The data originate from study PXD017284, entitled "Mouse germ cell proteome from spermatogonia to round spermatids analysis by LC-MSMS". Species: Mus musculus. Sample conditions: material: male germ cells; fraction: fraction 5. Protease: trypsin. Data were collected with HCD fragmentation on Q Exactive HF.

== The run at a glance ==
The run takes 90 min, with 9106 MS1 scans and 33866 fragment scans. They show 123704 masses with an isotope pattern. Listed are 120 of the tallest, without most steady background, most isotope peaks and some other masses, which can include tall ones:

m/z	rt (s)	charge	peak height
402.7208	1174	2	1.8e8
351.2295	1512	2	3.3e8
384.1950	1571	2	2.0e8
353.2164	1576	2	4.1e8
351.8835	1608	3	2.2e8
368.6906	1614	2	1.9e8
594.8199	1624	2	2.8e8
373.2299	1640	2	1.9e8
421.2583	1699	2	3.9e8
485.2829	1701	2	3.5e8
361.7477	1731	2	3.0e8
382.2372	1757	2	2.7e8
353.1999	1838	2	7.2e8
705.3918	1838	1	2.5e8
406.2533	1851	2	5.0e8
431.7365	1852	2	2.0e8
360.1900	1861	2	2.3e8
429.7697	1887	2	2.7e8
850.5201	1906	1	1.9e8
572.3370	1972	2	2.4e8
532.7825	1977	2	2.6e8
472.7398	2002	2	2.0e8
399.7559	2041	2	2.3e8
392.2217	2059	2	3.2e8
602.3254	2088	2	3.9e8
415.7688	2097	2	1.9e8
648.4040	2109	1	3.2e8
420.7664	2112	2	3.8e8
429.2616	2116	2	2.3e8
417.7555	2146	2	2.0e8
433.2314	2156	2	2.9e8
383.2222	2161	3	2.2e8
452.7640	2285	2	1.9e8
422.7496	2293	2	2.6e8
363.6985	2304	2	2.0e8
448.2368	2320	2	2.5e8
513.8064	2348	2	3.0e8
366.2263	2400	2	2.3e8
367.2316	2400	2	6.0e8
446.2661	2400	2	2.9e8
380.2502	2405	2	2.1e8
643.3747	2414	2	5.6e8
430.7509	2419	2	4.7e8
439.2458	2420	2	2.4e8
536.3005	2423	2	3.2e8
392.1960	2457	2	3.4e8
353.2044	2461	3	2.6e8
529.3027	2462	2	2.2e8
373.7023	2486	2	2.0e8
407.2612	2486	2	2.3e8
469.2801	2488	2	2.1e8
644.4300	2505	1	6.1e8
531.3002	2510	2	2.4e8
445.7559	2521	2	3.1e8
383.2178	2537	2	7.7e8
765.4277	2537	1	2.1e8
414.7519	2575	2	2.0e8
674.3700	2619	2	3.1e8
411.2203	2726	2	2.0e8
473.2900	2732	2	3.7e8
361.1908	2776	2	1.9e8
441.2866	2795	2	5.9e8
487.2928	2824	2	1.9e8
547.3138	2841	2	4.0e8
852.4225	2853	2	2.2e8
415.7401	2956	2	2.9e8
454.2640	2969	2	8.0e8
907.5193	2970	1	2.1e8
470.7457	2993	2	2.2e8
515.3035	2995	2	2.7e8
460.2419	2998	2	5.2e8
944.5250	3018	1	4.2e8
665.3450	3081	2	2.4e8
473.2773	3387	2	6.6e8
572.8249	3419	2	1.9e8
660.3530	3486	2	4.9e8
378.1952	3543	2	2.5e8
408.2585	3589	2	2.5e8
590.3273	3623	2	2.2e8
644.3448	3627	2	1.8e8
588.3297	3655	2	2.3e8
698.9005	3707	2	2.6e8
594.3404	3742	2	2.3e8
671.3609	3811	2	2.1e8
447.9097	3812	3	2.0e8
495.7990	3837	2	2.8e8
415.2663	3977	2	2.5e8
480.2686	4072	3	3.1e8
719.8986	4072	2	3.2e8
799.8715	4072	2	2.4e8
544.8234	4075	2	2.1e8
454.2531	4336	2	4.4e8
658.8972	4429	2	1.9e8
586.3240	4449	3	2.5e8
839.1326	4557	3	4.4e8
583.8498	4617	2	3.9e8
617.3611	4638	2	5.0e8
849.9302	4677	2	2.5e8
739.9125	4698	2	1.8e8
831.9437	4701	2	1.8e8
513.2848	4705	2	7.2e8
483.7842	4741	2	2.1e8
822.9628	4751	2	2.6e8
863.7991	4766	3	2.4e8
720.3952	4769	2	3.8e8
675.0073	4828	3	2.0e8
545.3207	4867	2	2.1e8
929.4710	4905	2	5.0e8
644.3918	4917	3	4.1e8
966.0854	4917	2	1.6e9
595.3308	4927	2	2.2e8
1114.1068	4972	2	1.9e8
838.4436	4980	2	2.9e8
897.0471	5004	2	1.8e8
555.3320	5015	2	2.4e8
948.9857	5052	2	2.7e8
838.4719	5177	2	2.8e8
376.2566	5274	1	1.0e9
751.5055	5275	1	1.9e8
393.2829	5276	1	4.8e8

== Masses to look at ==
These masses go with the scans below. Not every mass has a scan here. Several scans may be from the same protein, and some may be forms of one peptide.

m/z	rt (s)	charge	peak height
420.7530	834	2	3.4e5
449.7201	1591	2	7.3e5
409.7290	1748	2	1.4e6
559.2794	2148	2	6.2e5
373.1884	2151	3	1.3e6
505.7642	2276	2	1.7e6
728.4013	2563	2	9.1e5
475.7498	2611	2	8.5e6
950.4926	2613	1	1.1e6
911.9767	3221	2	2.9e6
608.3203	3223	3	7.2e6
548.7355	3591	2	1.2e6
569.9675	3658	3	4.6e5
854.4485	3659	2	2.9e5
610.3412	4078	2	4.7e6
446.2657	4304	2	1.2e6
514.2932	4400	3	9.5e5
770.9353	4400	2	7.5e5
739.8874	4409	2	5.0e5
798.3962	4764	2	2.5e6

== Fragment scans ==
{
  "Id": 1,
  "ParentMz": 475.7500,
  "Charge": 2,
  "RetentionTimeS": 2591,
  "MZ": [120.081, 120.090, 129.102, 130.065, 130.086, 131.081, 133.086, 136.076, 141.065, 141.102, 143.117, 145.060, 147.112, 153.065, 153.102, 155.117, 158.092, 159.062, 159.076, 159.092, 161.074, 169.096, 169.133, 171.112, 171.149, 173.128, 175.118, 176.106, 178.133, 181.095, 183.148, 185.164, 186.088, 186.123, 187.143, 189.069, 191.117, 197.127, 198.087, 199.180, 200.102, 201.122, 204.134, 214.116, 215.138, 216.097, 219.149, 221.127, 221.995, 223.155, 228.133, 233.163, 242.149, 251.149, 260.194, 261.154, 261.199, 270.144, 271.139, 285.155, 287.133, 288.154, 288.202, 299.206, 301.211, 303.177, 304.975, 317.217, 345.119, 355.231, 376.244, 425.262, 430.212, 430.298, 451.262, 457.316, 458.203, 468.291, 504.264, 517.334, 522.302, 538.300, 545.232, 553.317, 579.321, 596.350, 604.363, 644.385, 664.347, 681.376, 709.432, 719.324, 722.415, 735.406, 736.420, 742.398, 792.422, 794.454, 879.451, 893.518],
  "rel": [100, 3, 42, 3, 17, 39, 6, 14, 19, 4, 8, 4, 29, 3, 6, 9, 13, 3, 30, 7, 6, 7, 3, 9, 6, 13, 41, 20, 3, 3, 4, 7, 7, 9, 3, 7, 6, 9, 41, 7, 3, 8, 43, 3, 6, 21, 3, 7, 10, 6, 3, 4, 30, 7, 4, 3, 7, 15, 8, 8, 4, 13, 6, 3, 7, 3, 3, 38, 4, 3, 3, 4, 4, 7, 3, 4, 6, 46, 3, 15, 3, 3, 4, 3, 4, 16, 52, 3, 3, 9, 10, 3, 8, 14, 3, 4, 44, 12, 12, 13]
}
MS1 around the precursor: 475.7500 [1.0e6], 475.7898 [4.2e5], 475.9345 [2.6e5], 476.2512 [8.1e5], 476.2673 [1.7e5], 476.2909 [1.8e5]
Interpretation: ASGMSSLLGK (0.99)
Annotation: 129.10 y1-H2O, 130.09 y1-NH3, 131.08 a2, 141.07 b2-H2O, 147.11 y1, 159.08 b2, 186.12 y2-H2O, 198.09 b3-H2O, 204.13 y2, 216.10 b3, 270.14 int(SSL-H2O), 288.15 int(SSL), 299.21 y3-H2O, 317.22 y3, 430.30 y4, 517.33 y5, 604.36 y6, 735.41 y7, 792.42 y8, 879.45 y9

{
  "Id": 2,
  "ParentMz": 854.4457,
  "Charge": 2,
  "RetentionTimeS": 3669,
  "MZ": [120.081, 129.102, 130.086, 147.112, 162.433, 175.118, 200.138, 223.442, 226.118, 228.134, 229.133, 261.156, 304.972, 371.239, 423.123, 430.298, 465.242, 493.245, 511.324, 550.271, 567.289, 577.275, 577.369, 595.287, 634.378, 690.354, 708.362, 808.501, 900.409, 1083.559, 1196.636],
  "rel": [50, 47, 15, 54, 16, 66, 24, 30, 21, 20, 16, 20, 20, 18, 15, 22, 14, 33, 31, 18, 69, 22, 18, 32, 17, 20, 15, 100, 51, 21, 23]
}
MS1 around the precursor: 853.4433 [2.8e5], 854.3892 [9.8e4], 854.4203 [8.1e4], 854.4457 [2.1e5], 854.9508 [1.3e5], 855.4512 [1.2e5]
Interpretation: FINHLC[+57.0215]DPNIIPVR (0.90)
Annotation: 120.08 imm F, 175.12 y1, 261.16 b2, 371.24 y3, 808.50 y7, 1083.56 y9, 1196.64 y10

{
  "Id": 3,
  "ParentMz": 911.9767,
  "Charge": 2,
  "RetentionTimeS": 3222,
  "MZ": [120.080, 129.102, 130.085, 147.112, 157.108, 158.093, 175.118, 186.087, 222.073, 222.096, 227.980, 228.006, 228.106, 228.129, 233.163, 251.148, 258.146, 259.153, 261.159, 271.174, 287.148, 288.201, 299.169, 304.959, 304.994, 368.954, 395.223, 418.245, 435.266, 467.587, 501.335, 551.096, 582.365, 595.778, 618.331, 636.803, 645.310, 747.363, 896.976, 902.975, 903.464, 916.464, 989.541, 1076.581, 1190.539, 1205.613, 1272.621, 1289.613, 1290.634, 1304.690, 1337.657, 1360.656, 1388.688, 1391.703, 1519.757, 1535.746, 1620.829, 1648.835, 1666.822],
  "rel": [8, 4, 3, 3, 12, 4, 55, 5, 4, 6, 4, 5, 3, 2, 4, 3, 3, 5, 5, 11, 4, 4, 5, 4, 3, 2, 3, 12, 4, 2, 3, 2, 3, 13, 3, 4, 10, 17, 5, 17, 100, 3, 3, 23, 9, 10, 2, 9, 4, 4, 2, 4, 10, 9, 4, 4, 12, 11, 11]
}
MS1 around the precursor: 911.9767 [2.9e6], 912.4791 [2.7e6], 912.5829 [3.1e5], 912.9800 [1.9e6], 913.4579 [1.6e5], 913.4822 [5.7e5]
Interpretation: RFQSVESGANNVVFIR (0.99)
Annotation: 120.08 imm F, 157.11 y1-H2O, 158.09 y1-NH3, 175.12 y1, 186.09 int(AN), 233.16 int(FI-CO), 261.16 int(FI), 271.17 y2-NH3, 287.15 b2-NH3, 288.20 y2, 418.25 y3-NH3, 435.27 y3, 595.78 b11 2+, 618.33 b5, 636.80 b12-NH3 2+, 645.31 b12 2+, 747.36 b6, 902.98 p-H2O 2+, 903.46 p-NH3 2+, 989.54 y9, 1076.58 y10, 1190.54 b11, 1205.61 y11, 1289.61 b12, 1304.69 y12, 1388.69 b13, 1391.70 y13, 1519.76 y14, 1535.75 b14, 1620.83 a15, 1648.84 b15, 1666.82 y15

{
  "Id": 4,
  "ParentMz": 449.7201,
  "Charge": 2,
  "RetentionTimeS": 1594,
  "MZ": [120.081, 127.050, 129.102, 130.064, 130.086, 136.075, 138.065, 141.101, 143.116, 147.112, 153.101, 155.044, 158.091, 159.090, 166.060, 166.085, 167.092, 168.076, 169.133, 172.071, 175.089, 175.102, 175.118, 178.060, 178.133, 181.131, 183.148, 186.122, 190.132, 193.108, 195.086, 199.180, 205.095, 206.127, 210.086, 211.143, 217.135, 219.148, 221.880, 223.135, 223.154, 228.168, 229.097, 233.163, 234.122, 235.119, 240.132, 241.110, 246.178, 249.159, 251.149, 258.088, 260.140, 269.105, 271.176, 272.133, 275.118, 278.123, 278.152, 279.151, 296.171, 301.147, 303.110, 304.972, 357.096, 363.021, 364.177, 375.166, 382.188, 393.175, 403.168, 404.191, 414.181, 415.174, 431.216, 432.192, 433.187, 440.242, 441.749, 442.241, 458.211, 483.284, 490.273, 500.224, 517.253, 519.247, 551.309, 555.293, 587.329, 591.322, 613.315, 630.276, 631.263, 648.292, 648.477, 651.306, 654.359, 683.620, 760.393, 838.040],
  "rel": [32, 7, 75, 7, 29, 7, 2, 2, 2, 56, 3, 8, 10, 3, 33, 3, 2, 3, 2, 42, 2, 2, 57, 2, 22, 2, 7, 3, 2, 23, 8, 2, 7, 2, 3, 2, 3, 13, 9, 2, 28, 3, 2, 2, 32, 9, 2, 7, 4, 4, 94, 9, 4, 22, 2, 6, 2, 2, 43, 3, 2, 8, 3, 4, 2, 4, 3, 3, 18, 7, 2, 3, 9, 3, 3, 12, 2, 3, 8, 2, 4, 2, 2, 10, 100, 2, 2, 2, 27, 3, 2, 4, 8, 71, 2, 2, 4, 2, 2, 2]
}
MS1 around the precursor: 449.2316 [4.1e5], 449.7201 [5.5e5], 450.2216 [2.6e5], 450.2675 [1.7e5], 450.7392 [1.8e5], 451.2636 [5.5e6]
Interpretation: LHMPMNR (0.50)
Annotation: 158.09 y1-NH3, 175.12 y1, 223.15 a2, 251.15 b2, 272.13 y2-NH3, 364.18 b3-H2O, 382.19 b3, 393.18 y6 2+, 500.22 y4-NH3, 517.25 y4, 631.26 y5-NH3, 648.29 y5

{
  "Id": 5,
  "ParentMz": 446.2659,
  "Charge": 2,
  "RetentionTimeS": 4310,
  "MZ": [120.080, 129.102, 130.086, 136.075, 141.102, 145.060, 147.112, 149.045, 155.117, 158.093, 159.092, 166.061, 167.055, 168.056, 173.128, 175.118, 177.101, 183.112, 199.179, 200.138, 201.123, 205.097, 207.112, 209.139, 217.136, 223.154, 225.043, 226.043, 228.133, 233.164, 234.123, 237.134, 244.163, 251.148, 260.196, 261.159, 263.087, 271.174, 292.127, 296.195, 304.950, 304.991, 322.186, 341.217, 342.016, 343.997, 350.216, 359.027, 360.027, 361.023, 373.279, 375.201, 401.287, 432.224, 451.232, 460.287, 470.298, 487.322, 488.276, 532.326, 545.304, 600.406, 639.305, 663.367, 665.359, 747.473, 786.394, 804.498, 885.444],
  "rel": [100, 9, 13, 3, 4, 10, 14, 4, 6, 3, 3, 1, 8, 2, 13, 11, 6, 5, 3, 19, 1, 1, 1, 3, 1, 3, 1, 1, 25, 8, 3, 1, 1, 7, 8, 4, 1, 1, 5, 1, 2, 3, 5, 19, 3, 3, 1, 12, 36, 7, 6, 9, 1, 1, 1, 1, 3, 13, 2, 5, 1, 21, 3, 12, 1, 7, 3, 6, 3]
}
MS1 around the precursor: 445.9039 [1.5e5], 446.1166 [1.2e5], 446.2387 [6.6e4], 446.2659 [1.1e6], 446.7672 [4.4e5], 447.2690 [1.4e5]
Interpretation: SGFLNLIK (0.99)
Annotation: 120.08 imm F, 129.10 y1-H2O, 130.09 y1-NH3, 145.06 b2, 147.11 y1, 177.10 int(GF-CO), 200.14 int(LN-CO), 205.10 int(GF), 228.13 int(LN), 233.16 int(FL-CO), 244.16 y4 2+, 260.20 y2, 261.16 int(FL), 292.13 b3, 341.22 int(LNL), 373.28 y3, 375.20 int(FLN), 432.22 int(GFLN), 470.30 y4-NH3, 487.32 y4, 600.41 y5, 747.47 y6, 804.50 y7

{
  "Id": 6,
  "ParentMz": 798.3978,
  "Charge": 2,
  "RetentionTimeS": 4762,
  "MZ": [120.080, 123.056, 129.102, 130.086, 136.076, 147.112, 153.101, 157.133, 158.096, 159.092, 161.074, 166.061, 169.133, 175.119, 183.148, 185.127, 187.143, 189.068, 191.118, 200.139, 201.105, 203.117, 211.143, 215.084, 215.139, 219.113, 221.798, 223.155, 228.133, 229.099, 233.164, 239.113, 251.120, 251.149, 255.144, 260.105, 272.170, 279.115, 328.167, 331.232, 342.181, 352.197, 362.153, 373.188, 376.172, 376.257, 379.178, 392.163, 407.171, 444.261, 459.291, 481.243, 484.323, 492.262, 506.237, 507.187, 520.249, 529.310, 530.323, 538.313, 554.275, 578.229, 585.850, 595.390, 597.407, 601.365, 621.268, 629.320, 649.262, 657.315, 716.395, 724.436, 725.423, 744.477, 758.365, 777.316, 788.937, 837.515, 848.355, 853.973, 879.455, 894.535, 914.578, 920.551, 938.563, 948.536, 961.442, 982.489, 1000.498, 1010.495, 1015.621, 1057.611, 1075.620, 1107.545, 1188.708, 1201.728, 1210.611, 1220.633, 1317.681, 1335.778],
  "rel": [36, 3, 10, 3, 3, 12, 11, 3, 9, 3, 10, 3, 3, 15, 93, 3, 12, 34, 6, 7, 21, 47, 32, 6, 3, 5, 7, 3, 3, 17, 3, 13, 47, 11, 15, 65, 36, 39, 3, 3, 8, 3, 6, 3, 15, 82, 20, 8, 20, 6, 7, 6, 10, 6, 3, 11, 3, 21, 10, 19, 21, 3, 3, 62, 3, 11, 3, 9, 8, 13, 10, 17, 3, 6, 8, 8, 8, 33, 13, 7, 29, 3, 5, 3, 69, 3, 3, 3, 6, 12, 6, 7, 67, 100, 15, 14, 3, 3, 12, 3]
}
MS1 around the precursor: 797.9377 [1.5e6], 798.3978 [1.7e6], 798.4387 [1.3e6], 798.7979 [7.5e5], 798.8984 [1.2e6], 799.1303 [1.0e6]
Interpretation: FMPIPMYDAAQALK (0.99)
Annotation: 120.08 imm F, 129.10 y1-H2O, 130.09 y1-NH3, 136.08 imm Y, 147.11 y1, 251.12 a2, 279.12 b2, 331.23 y3, 342.18 int(MPI), 376.17 b3, 392.16 int(PMY), 459.29 y4, 507.19 int(PMYD), 530.32 y5, 554.28 y10 2+, 578.23 int(PMYDA), 601.37 y6, 649.26 int(PMYDAA), 716.40 y7, 879.46 y8, 1010.50 y9, 1107.55 y10, 1220.63 y11, 1317.68 y12

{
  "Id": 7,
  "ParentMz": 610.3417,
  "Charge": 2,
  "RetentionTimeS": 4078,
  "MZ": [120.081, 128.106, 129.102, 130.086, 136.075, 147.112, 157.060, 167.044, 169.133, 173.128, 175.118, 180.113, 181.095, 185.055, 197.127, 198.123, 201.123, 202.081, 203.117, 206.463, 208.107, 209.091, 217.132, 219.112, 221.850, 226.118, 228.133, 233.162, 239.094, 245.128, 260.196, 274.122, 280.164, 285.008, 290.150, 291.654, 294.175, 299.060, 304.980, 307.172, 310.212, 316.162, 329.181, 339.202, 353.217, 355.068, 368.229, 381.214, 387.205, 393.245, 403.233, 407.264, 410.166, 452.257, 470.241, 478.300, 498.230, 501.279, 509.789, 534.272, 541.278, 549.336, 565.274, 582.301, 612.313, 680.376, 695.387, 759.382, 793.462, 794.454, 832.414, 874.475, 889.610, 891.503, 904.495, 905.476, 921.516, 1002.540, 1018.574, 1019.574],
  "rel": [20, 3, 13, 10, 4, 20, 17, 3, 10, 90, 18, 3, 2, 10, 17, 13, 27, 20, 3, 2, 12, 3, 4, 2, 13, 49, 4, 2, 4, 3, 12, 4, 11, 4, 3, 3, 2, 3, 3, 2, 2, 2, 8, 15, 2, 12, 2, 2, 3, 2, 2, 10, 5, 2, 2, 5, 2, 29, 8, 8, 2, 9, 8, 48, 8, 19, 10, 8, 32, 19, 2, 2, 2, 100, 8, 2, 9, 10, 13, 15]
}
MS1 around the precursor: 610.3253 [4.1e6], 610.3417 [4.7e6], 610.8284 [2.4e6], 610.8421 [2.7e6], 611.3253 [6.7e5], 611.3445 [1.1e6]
Interpretation: TVQPVLPFYR (0.99)
Annotation: 120.08 imm F, 136.08 imm Y, 169.13 int(PV-CO), 173.13 a2, 175.12 y1, 197.13 int(PV), 198.12 int(QP-CO), 201.12 b2, 217.13 int(PF-CO), 226.12 int(QP), 228.13 int(VQ), 245.13 int(PF), 310.21 int(PVL), 329.18 b3, 565.27 y4-NH3, 582.30 y4, 695.39 y5, 794.45 y6, 874.48 y7-NH3, 891.50 y7, 1002.54 y8-NH3, 1019.57 y8
Likely interfering peptide: SNPQLMAAFIK (2+), giving 147.11 y1, 202.08 b2, 260.20 y2, 407.26 y3, 478.30 y4, 549.34 y5, 680.38 y6, 793.46 y7, 921.52 y8, 1018.57 y9

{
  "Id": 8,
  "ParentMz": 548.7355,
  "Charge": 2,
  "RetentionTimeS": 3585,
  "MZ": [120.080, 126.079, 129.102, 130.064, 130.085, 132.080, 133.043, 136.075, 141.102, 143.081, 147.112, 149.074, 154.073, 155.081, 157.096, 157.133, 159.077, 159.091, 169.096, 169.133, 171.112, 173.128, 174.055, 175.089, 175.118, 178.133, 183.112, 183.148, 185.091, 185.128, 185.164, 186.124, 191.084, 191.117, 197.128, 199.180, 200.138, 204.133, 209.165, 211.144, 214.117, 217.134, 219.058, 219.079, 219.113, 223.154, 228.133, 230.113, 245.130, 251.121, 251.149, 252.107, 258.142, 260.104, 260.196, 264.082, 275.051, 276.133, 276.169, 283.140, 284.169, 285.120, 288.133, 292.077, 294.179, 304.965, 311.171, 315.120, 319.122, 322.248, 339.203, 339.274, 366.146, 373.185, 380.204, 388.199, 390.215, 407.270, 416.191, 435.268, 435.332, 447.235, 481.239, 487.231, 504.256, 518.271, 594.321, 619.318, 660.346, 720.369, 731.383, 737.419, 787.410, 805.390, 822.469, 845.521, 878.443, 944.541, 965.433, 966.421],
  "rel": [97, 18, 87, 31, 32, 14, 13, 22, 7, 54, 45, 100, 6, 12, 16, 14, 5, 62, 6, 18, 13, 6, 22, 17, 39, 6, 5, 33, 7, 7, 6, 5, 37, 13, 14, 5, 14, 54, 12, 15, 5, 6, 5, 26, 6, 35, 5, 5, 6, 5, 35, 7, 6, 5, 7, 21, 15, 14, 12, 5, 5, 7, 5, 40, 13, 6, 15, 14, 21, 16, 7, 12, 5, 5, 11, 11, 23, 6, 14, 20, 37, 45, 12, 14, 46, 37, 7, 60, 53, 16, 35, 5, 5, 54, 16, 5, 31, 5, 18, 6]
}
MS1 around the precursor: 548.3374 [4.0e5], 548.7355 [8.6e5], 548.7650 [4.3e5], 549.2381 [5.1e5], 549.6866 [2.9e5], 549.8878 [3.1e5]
Interpretation: MC[+57.0215]WTAGWGK (0.99)
Annotation: 129.10 y1-H2O, 130.09 y1-NH3, 133.04 imm C(cam), 147.11 y1, 159.09 imm W, 186.12 y2-H2O, 204.13 y2, 230.11 int(TAG), 264.08 a2, 292.08 b2, 373.19 y3-NH3, 390.22 y3, 416.19 int(WTAG), 447.24 y4, 518.27 y5, 619.32 y6, 805.39 y7, 965.43 y8

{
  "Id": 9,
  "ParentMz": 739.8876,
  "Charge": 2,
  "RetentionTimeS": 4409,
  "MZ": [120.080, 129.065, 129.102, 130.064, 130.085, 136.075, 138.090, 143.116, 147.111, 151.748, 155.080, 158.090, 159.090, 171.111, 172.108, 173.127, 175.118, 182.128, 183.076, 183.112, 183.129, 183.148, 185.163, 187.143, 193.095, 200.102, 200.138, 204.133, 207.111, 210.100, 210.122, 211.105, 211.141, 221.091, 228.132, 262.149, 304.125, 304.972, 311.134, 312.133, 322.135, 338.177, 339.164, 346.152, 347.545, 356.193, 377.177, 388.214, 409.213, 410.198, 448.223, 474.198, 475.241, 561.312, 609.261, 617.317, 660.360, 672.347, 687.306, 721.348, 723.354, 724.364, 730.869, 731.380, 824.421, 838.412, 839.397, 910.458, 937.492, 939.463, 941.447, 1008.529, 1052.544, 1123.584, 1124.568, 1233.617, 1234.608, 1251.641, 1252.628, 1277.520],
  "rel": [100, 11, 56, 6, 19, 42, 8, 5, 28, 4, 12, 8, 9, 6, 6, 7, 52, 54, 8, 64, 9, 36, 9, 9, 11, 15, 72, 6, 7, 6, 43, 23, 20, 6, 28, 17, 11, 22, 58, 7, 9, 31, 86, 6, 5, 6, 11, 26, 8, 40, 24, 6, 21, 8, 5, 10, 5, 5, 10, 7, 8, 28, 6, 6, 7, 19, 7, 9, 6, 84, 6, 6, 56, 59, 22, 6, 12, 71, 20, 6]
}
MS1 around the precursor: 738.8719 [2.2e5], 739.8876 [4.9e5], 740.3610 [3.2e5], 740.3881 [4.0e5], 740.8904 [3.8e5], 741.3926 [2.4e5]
Interpretation: QVQALTNYLWSR (0.99)
Annotation: 136.08 imm Y, 158.09 y1-NH3, 159.09 imm W, 172.11 int(QA-CO), 175.12 y1, 200.10 int(QA), 200.14 a2, 210.12 b2-H2O, 211.11 b2-NH3, 228.13 b2, 262.15 y2, 338.18 b3-H2O, 339.16 b3-NH3, 356.19 b3, 409.21 b4-H2O, 410.20 b4-NH3, 448.22 y3, 561.31 y4, 617.32 y10-H2O 2+, 724.36 y5, 731.38 p-NH3 2+, 838.41 y6, 939.46 y7, 1052.54 y8, 1123.58 y9, 1233.62 y10-H2O, 1234.61 y10-NH3, 1251.64 y10

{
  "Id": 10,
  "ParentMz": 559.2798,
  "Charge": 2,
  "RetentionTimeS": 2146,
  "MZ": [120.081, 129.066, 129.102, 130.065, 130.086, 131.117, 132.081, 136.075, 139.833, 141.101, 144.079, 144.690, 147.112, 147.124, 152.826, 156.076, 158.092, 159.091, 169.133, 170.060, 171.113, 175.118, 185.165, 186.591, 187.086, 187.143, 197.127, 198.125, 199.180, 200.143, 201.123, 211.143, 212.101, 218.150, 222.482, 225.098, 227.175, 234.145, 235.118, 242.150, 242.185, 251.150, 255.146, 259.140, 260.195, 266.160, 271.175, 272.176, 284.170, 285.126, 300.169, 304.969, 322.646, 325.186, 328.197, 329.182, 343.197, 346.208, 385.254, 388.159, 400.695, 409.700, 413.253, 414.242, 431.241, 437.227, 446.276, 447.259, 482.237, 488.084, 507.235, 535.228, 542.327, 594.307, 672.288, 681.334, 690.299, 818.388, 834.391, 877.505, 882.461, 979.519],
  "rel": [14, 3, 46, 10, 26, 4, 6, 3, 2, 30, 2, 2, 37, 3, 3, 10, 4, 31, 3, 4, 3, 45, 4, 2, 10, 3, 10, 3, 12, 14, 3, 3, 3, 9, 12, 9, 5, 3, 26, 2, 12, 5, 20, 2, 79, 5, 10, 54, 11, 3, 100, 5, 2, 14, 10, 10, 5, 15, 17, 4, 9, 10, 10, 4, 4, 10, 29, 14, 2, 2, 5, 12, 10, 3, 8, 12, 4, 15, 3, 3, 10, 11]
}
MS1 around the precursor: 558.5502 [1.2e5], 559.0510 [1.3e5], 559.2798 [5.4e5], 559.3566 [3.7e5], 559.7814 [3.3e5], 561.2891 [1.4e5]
Interpretation: WLHSYFHK (0.99)
Annotation: 120.08 imm F, 129.10 y1-H2O, 130.09 y1-NH3, 136.08 imm Y, 147.11 y1, 159.09 imm W, 266.16 y2-H2O, 272.18 a2, 284.17 y2, 300.17 b2, 388.16 int(HSY), 400.70 y6-H2O 2+, 409.70 y6 2+, 431.24 y3, 437.23 b3, 535.23 int(HSYF), 594.31 y4, 681.33 y5, 818.39 y6, 834.39 b6

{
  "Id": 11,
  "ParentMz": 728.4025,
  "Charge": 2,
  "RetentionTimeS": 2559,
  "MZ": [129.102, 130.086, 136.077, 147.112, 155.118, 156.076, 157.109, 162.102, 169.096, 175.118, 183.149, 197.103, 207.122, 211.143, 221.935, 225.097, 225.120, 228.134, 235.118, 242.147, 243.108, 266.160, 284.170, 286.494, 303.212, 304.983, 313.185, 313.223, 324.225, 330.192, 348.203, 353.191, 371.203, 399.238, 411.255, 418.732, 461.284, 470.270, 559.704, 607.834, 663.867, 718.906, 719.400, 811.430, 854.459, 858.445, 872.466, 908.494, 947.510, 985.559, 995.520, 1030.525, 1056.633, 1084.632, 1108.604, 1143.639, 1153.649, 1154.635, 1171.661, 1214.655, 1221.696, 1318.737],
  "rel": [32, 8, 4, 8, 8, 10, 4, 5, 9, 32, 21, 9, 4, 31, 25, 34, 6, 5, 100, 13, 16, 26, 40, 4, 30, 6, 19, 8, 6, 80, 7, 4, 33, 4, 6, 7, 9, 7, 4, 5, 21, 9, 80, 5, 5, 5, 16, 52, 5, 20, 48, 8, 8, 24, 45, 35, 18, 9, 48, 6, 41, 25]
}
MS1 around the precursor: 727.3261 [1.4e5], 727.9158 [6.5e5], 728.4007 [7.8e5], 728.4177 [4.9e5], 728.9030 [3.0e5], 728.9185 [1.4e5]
Interpretation: HPLLSPGGPQSPLR (0.99)
Annotation: 157.11 y1-H2O, 175.12 y1, 183.15 int(PL-CO), 207.12 a2, 211.14 int(PL), 235.12 b2, 324.23 int(PLL), 330.19 b3-H2O, 348.20 b3, 371.20 b8-H2O 2+, 411.26 int(PLLS), 461.28 b4, 719.40 p-H2O 2+, 811.43 y8, 908.49 y9, 995.52 y10, 1108.60 y11, 1221.70 y12, 1318.74 y13
Likely interfering peptide: RLESIATTLVSHK (2+), giving 147.11 y1, 284.17 y2, 470.27 y4, 985.56 b9, 1084.63 b10, 1171.66 b11

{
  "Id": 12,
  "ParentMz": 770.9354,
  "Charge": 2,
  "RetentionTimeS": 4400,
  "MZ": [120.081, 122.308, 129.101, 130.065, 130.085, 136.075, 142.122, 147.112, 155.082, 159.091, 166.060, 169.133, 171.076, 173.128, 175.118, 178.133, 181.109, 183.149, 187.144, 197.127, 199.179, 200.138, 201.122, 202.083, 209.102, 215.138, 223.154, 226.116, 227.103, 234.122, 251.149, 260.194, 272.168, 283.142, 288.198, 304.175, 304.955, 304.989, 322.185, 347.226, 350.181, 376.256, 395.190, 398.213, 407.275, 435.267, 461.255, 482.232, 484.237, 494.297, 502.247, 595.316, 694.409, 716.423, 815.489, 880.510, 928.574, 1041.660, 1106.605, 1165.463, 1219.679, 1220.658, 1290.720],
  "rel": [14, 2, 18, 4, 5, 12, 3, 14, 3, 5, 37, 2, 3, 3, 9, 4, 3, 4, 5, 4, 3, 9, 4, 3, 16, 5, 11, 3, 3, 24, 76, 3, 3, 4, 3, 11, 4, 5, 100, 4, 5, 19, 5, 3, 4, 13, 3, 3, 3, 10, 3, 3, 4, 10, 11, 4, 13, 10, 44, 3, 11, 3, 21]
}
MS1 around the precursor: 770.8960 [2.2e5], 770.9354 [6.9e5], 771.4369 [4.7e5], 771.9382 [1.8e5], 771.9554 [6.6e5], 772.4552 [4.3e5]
Interpretation: IHALPESVSIFSLK (0.99)
Annotation: 120.08 imm F, 129.10 y1-H2O, 130.09 y1-NH3, 147.11 y1, 173.13 int(SI-CO), 181.11 int(HA-CO), 201.12 int(SI), 209.10 int(HA), 223.15 a2, 227.10 int(PE), 251.15 b2, 260.19 y2, 304.18 b3-H2O, 322.19 b3, 347.23 y3, 407.28 a4, 435.27 b4, 494.30 y4, 694.41 y6, 880.51 y8, 1106.61 y10, 1219.68 y11, 1290.72 y12

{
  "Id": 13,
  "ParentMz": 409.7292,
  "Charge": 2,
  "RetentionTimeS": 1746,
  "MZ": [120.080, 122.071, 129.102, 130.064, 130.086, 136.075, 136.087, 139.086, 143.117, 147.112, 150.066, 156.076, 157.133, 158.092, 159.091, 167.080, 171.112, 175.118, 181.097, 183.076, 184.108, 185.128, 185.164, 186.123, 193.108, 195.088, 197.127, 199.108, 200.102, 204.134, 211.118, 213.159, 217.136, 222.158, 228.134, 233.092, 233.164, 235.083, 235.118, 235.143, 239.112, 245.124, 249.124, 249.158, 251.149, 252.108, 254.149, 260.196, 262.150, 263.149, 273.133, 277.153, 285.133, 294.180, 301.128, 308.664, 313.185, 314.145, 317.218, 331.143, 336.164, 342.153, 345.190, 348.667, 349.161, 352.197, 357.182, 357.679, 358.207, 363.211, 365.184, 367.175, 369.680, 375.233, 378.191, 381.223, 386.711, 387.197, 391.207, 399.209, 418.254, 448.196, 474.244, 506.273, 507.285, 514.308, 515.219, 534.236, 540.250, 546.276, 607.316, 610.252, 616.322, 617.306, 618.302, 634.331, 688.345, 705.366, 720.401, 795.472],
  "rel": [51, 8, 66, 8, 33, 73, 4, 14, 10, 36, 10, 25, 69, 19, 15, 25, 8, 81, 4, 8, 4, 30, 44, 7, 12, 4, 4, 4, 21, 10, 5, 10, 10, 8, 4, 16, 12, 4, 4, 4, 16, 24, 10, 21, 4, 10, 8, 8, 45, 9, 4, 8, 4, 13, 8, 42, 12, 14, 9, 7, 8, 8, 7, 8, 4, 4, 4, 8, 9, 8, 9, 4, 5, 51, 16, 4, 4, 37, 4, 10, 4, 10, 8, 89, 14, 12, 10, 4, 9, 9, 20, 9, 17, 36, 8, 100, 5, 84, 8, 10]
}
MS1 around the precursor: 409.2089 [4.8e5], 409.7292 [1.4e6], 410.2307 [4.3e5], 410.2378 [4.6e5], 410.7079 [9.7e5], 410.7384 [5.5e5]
Interpretation: LAQMLSR (0.99)
Annotation: 157.13 a2, 158.09 y1-NH3, 175.12 y1, 185.13 b2, 200.10 int(AQ), 245.12 y2-NH3, 262.15 y2, 308.66 y5-H2O 2+, 313.19 b3, 331.14 int(AQM), 358.21 y3-NH3, 375.23 y3, 506.27 y4, 616.32 y5-H2O, 617.31 y5-NH3, 634.33 y5, 688.35 y6-NH3, 705.37 y6

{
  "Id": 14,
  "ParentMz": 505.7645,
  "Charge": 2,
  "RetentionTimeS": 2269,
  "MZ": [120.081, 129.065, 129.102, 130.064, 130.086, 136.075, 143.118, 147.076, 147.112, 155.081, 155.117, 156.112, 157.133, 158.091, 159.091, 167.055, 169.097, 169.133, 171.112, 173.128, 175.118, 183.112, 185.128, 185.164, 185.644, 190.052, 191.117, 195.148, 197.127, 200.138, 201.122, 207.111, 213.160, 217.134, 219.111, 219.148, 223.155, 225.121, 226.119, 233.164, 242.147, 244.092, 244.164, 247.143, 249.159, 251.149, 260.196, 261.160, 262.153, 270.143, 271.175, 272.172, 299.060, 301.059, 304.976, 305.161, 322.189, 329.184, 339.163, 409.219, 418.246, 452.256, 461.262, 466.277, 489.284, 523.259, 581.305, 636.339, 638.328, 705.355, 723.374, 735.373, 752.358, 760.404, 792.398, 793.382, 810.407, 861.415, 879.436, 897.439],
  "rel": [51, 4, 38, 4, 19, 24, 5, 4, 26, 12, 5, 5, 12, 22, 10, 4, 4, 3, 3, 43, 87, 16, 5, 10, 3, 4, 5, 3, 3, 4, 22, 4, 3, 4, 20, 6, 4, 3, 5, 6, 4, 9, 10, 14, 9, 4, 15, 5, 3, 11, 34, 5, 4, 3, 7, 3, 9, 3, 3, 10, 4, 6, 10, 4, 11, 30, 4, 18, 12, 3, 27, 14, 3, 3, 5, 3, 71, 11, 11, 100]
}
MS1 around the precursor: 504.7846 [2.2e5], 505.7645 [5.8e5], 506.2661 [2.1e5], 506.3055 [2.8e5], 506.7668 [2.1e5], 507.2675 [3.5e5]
Interpretation: ISSSLNSFR (0.99)
Annotation: 120.08 imm F, 158.09 y1-NH3, 173.13 a2, 175.12 y1, 183.11 b2-H2O, 201.12 b2, 270.14 b3-H2O, 305.16 y2-NH3, 322.19 y2, 409.22 y3, 523.26 y4, 636.34 y5, 705.36 y6-H2O, 723.37 y6, 792.40 y7-H2O, 793.38 y7-NH3, 810.41 y7, 879.44 y8-H2O, 897.44 y8

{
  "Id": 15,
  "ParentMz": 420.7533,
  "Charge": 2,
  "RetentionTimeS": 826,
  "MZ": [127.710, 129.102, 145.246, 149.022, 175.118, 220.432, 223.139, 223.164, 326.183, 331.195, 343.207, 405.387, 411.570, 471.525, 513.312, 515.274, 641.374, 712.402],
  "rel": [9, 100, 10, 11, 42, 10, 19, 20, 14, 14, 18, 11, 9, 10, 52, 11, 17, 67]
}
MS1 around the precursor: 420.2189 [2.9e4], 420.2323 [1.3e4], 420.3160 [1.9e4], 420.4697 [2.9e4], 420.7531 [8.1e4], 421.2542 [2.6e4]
Interpretation: KAQGIPAR (0.99)
Annotation: 175.12 y1, 326.18 y3-NH3, 343.21 y3, 513.31 y5, 641.37 y6, 712.40 y7

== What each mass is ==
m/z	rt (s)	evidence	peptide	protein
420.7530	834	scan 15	KAQGIPAR	Cfdp1
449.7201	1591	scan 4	LHMPMNR (uncertain)	Bnc1, if the peptide is right
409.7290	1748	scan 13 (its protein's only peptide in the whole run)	LAQMLSR	Dmc1 (rests on one peptide)
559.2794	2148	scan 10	WLHSYFHK	Tdp1
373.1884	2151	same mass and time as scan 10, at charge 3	WLHSYFHK	Tdp1
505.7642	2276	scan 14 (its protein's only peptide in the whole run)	ISSSLNSFR	Tbcb (rests on one peptide)
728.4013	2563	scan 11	HPLLSPGGPQSPLR	Camsap3
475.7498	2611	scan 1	ASGMSSLLGK	Cfdp1
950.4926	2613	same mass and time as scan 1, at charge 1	ASGMSSLLGK	Cfdp1
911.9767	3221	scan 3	RFQSVESGANNVVFIR	Thumpd1
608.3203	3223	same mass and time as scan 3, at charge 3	RFQSVESGANNVVFIR	Thumpd1
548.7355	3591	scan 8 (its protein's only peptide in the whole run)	MC[+57.0215]WTAGWGK	Mcpt1 (or a close relative) (rests on one peptide)
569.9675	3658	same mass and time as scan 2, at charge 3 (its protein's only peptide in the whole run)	FINHLC[+57.0215]DPNIIPVR	Ehmt2 (rests on one peptide)
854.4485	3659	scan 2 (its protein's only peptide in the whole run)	FINHLC[+57.0215]DPNIIPVR	Ehmt2 (rests on one peptide)
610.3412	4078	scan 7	TVQPVLPFYR	Bnc1
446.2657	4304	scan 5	SGFLNLIK	Carmil1
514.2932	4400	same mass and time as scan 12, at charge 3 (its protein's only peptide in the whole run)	IHALPESVSIFSLK	Cdk17 (rests on one peptide)
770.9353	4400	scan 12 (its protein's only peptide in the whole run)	IHALPESVSIFSLK	Cdk17 (rests on one peptide)
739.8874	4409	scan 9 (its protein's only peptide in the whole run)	QVQALTNYLWSR	Mettl17 (rests on one peptide)
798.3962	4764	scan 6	FMPIPMYDAAQALK	Carmil1

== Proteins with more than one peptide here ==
- Scans 1 and 15: 2 peptides of Craniofacial development protein 1 (Cfdp1, O88271). These scans cover residues 54-61 and 217-226 of its 295 residues.
- Scans 5 and 6: 2 peptides of F-actin-uncapping protein LRRC16A (Carmil1, Q6EDY6). These scans cover residues 635-648 and 1070-1077 of its 1374 residues.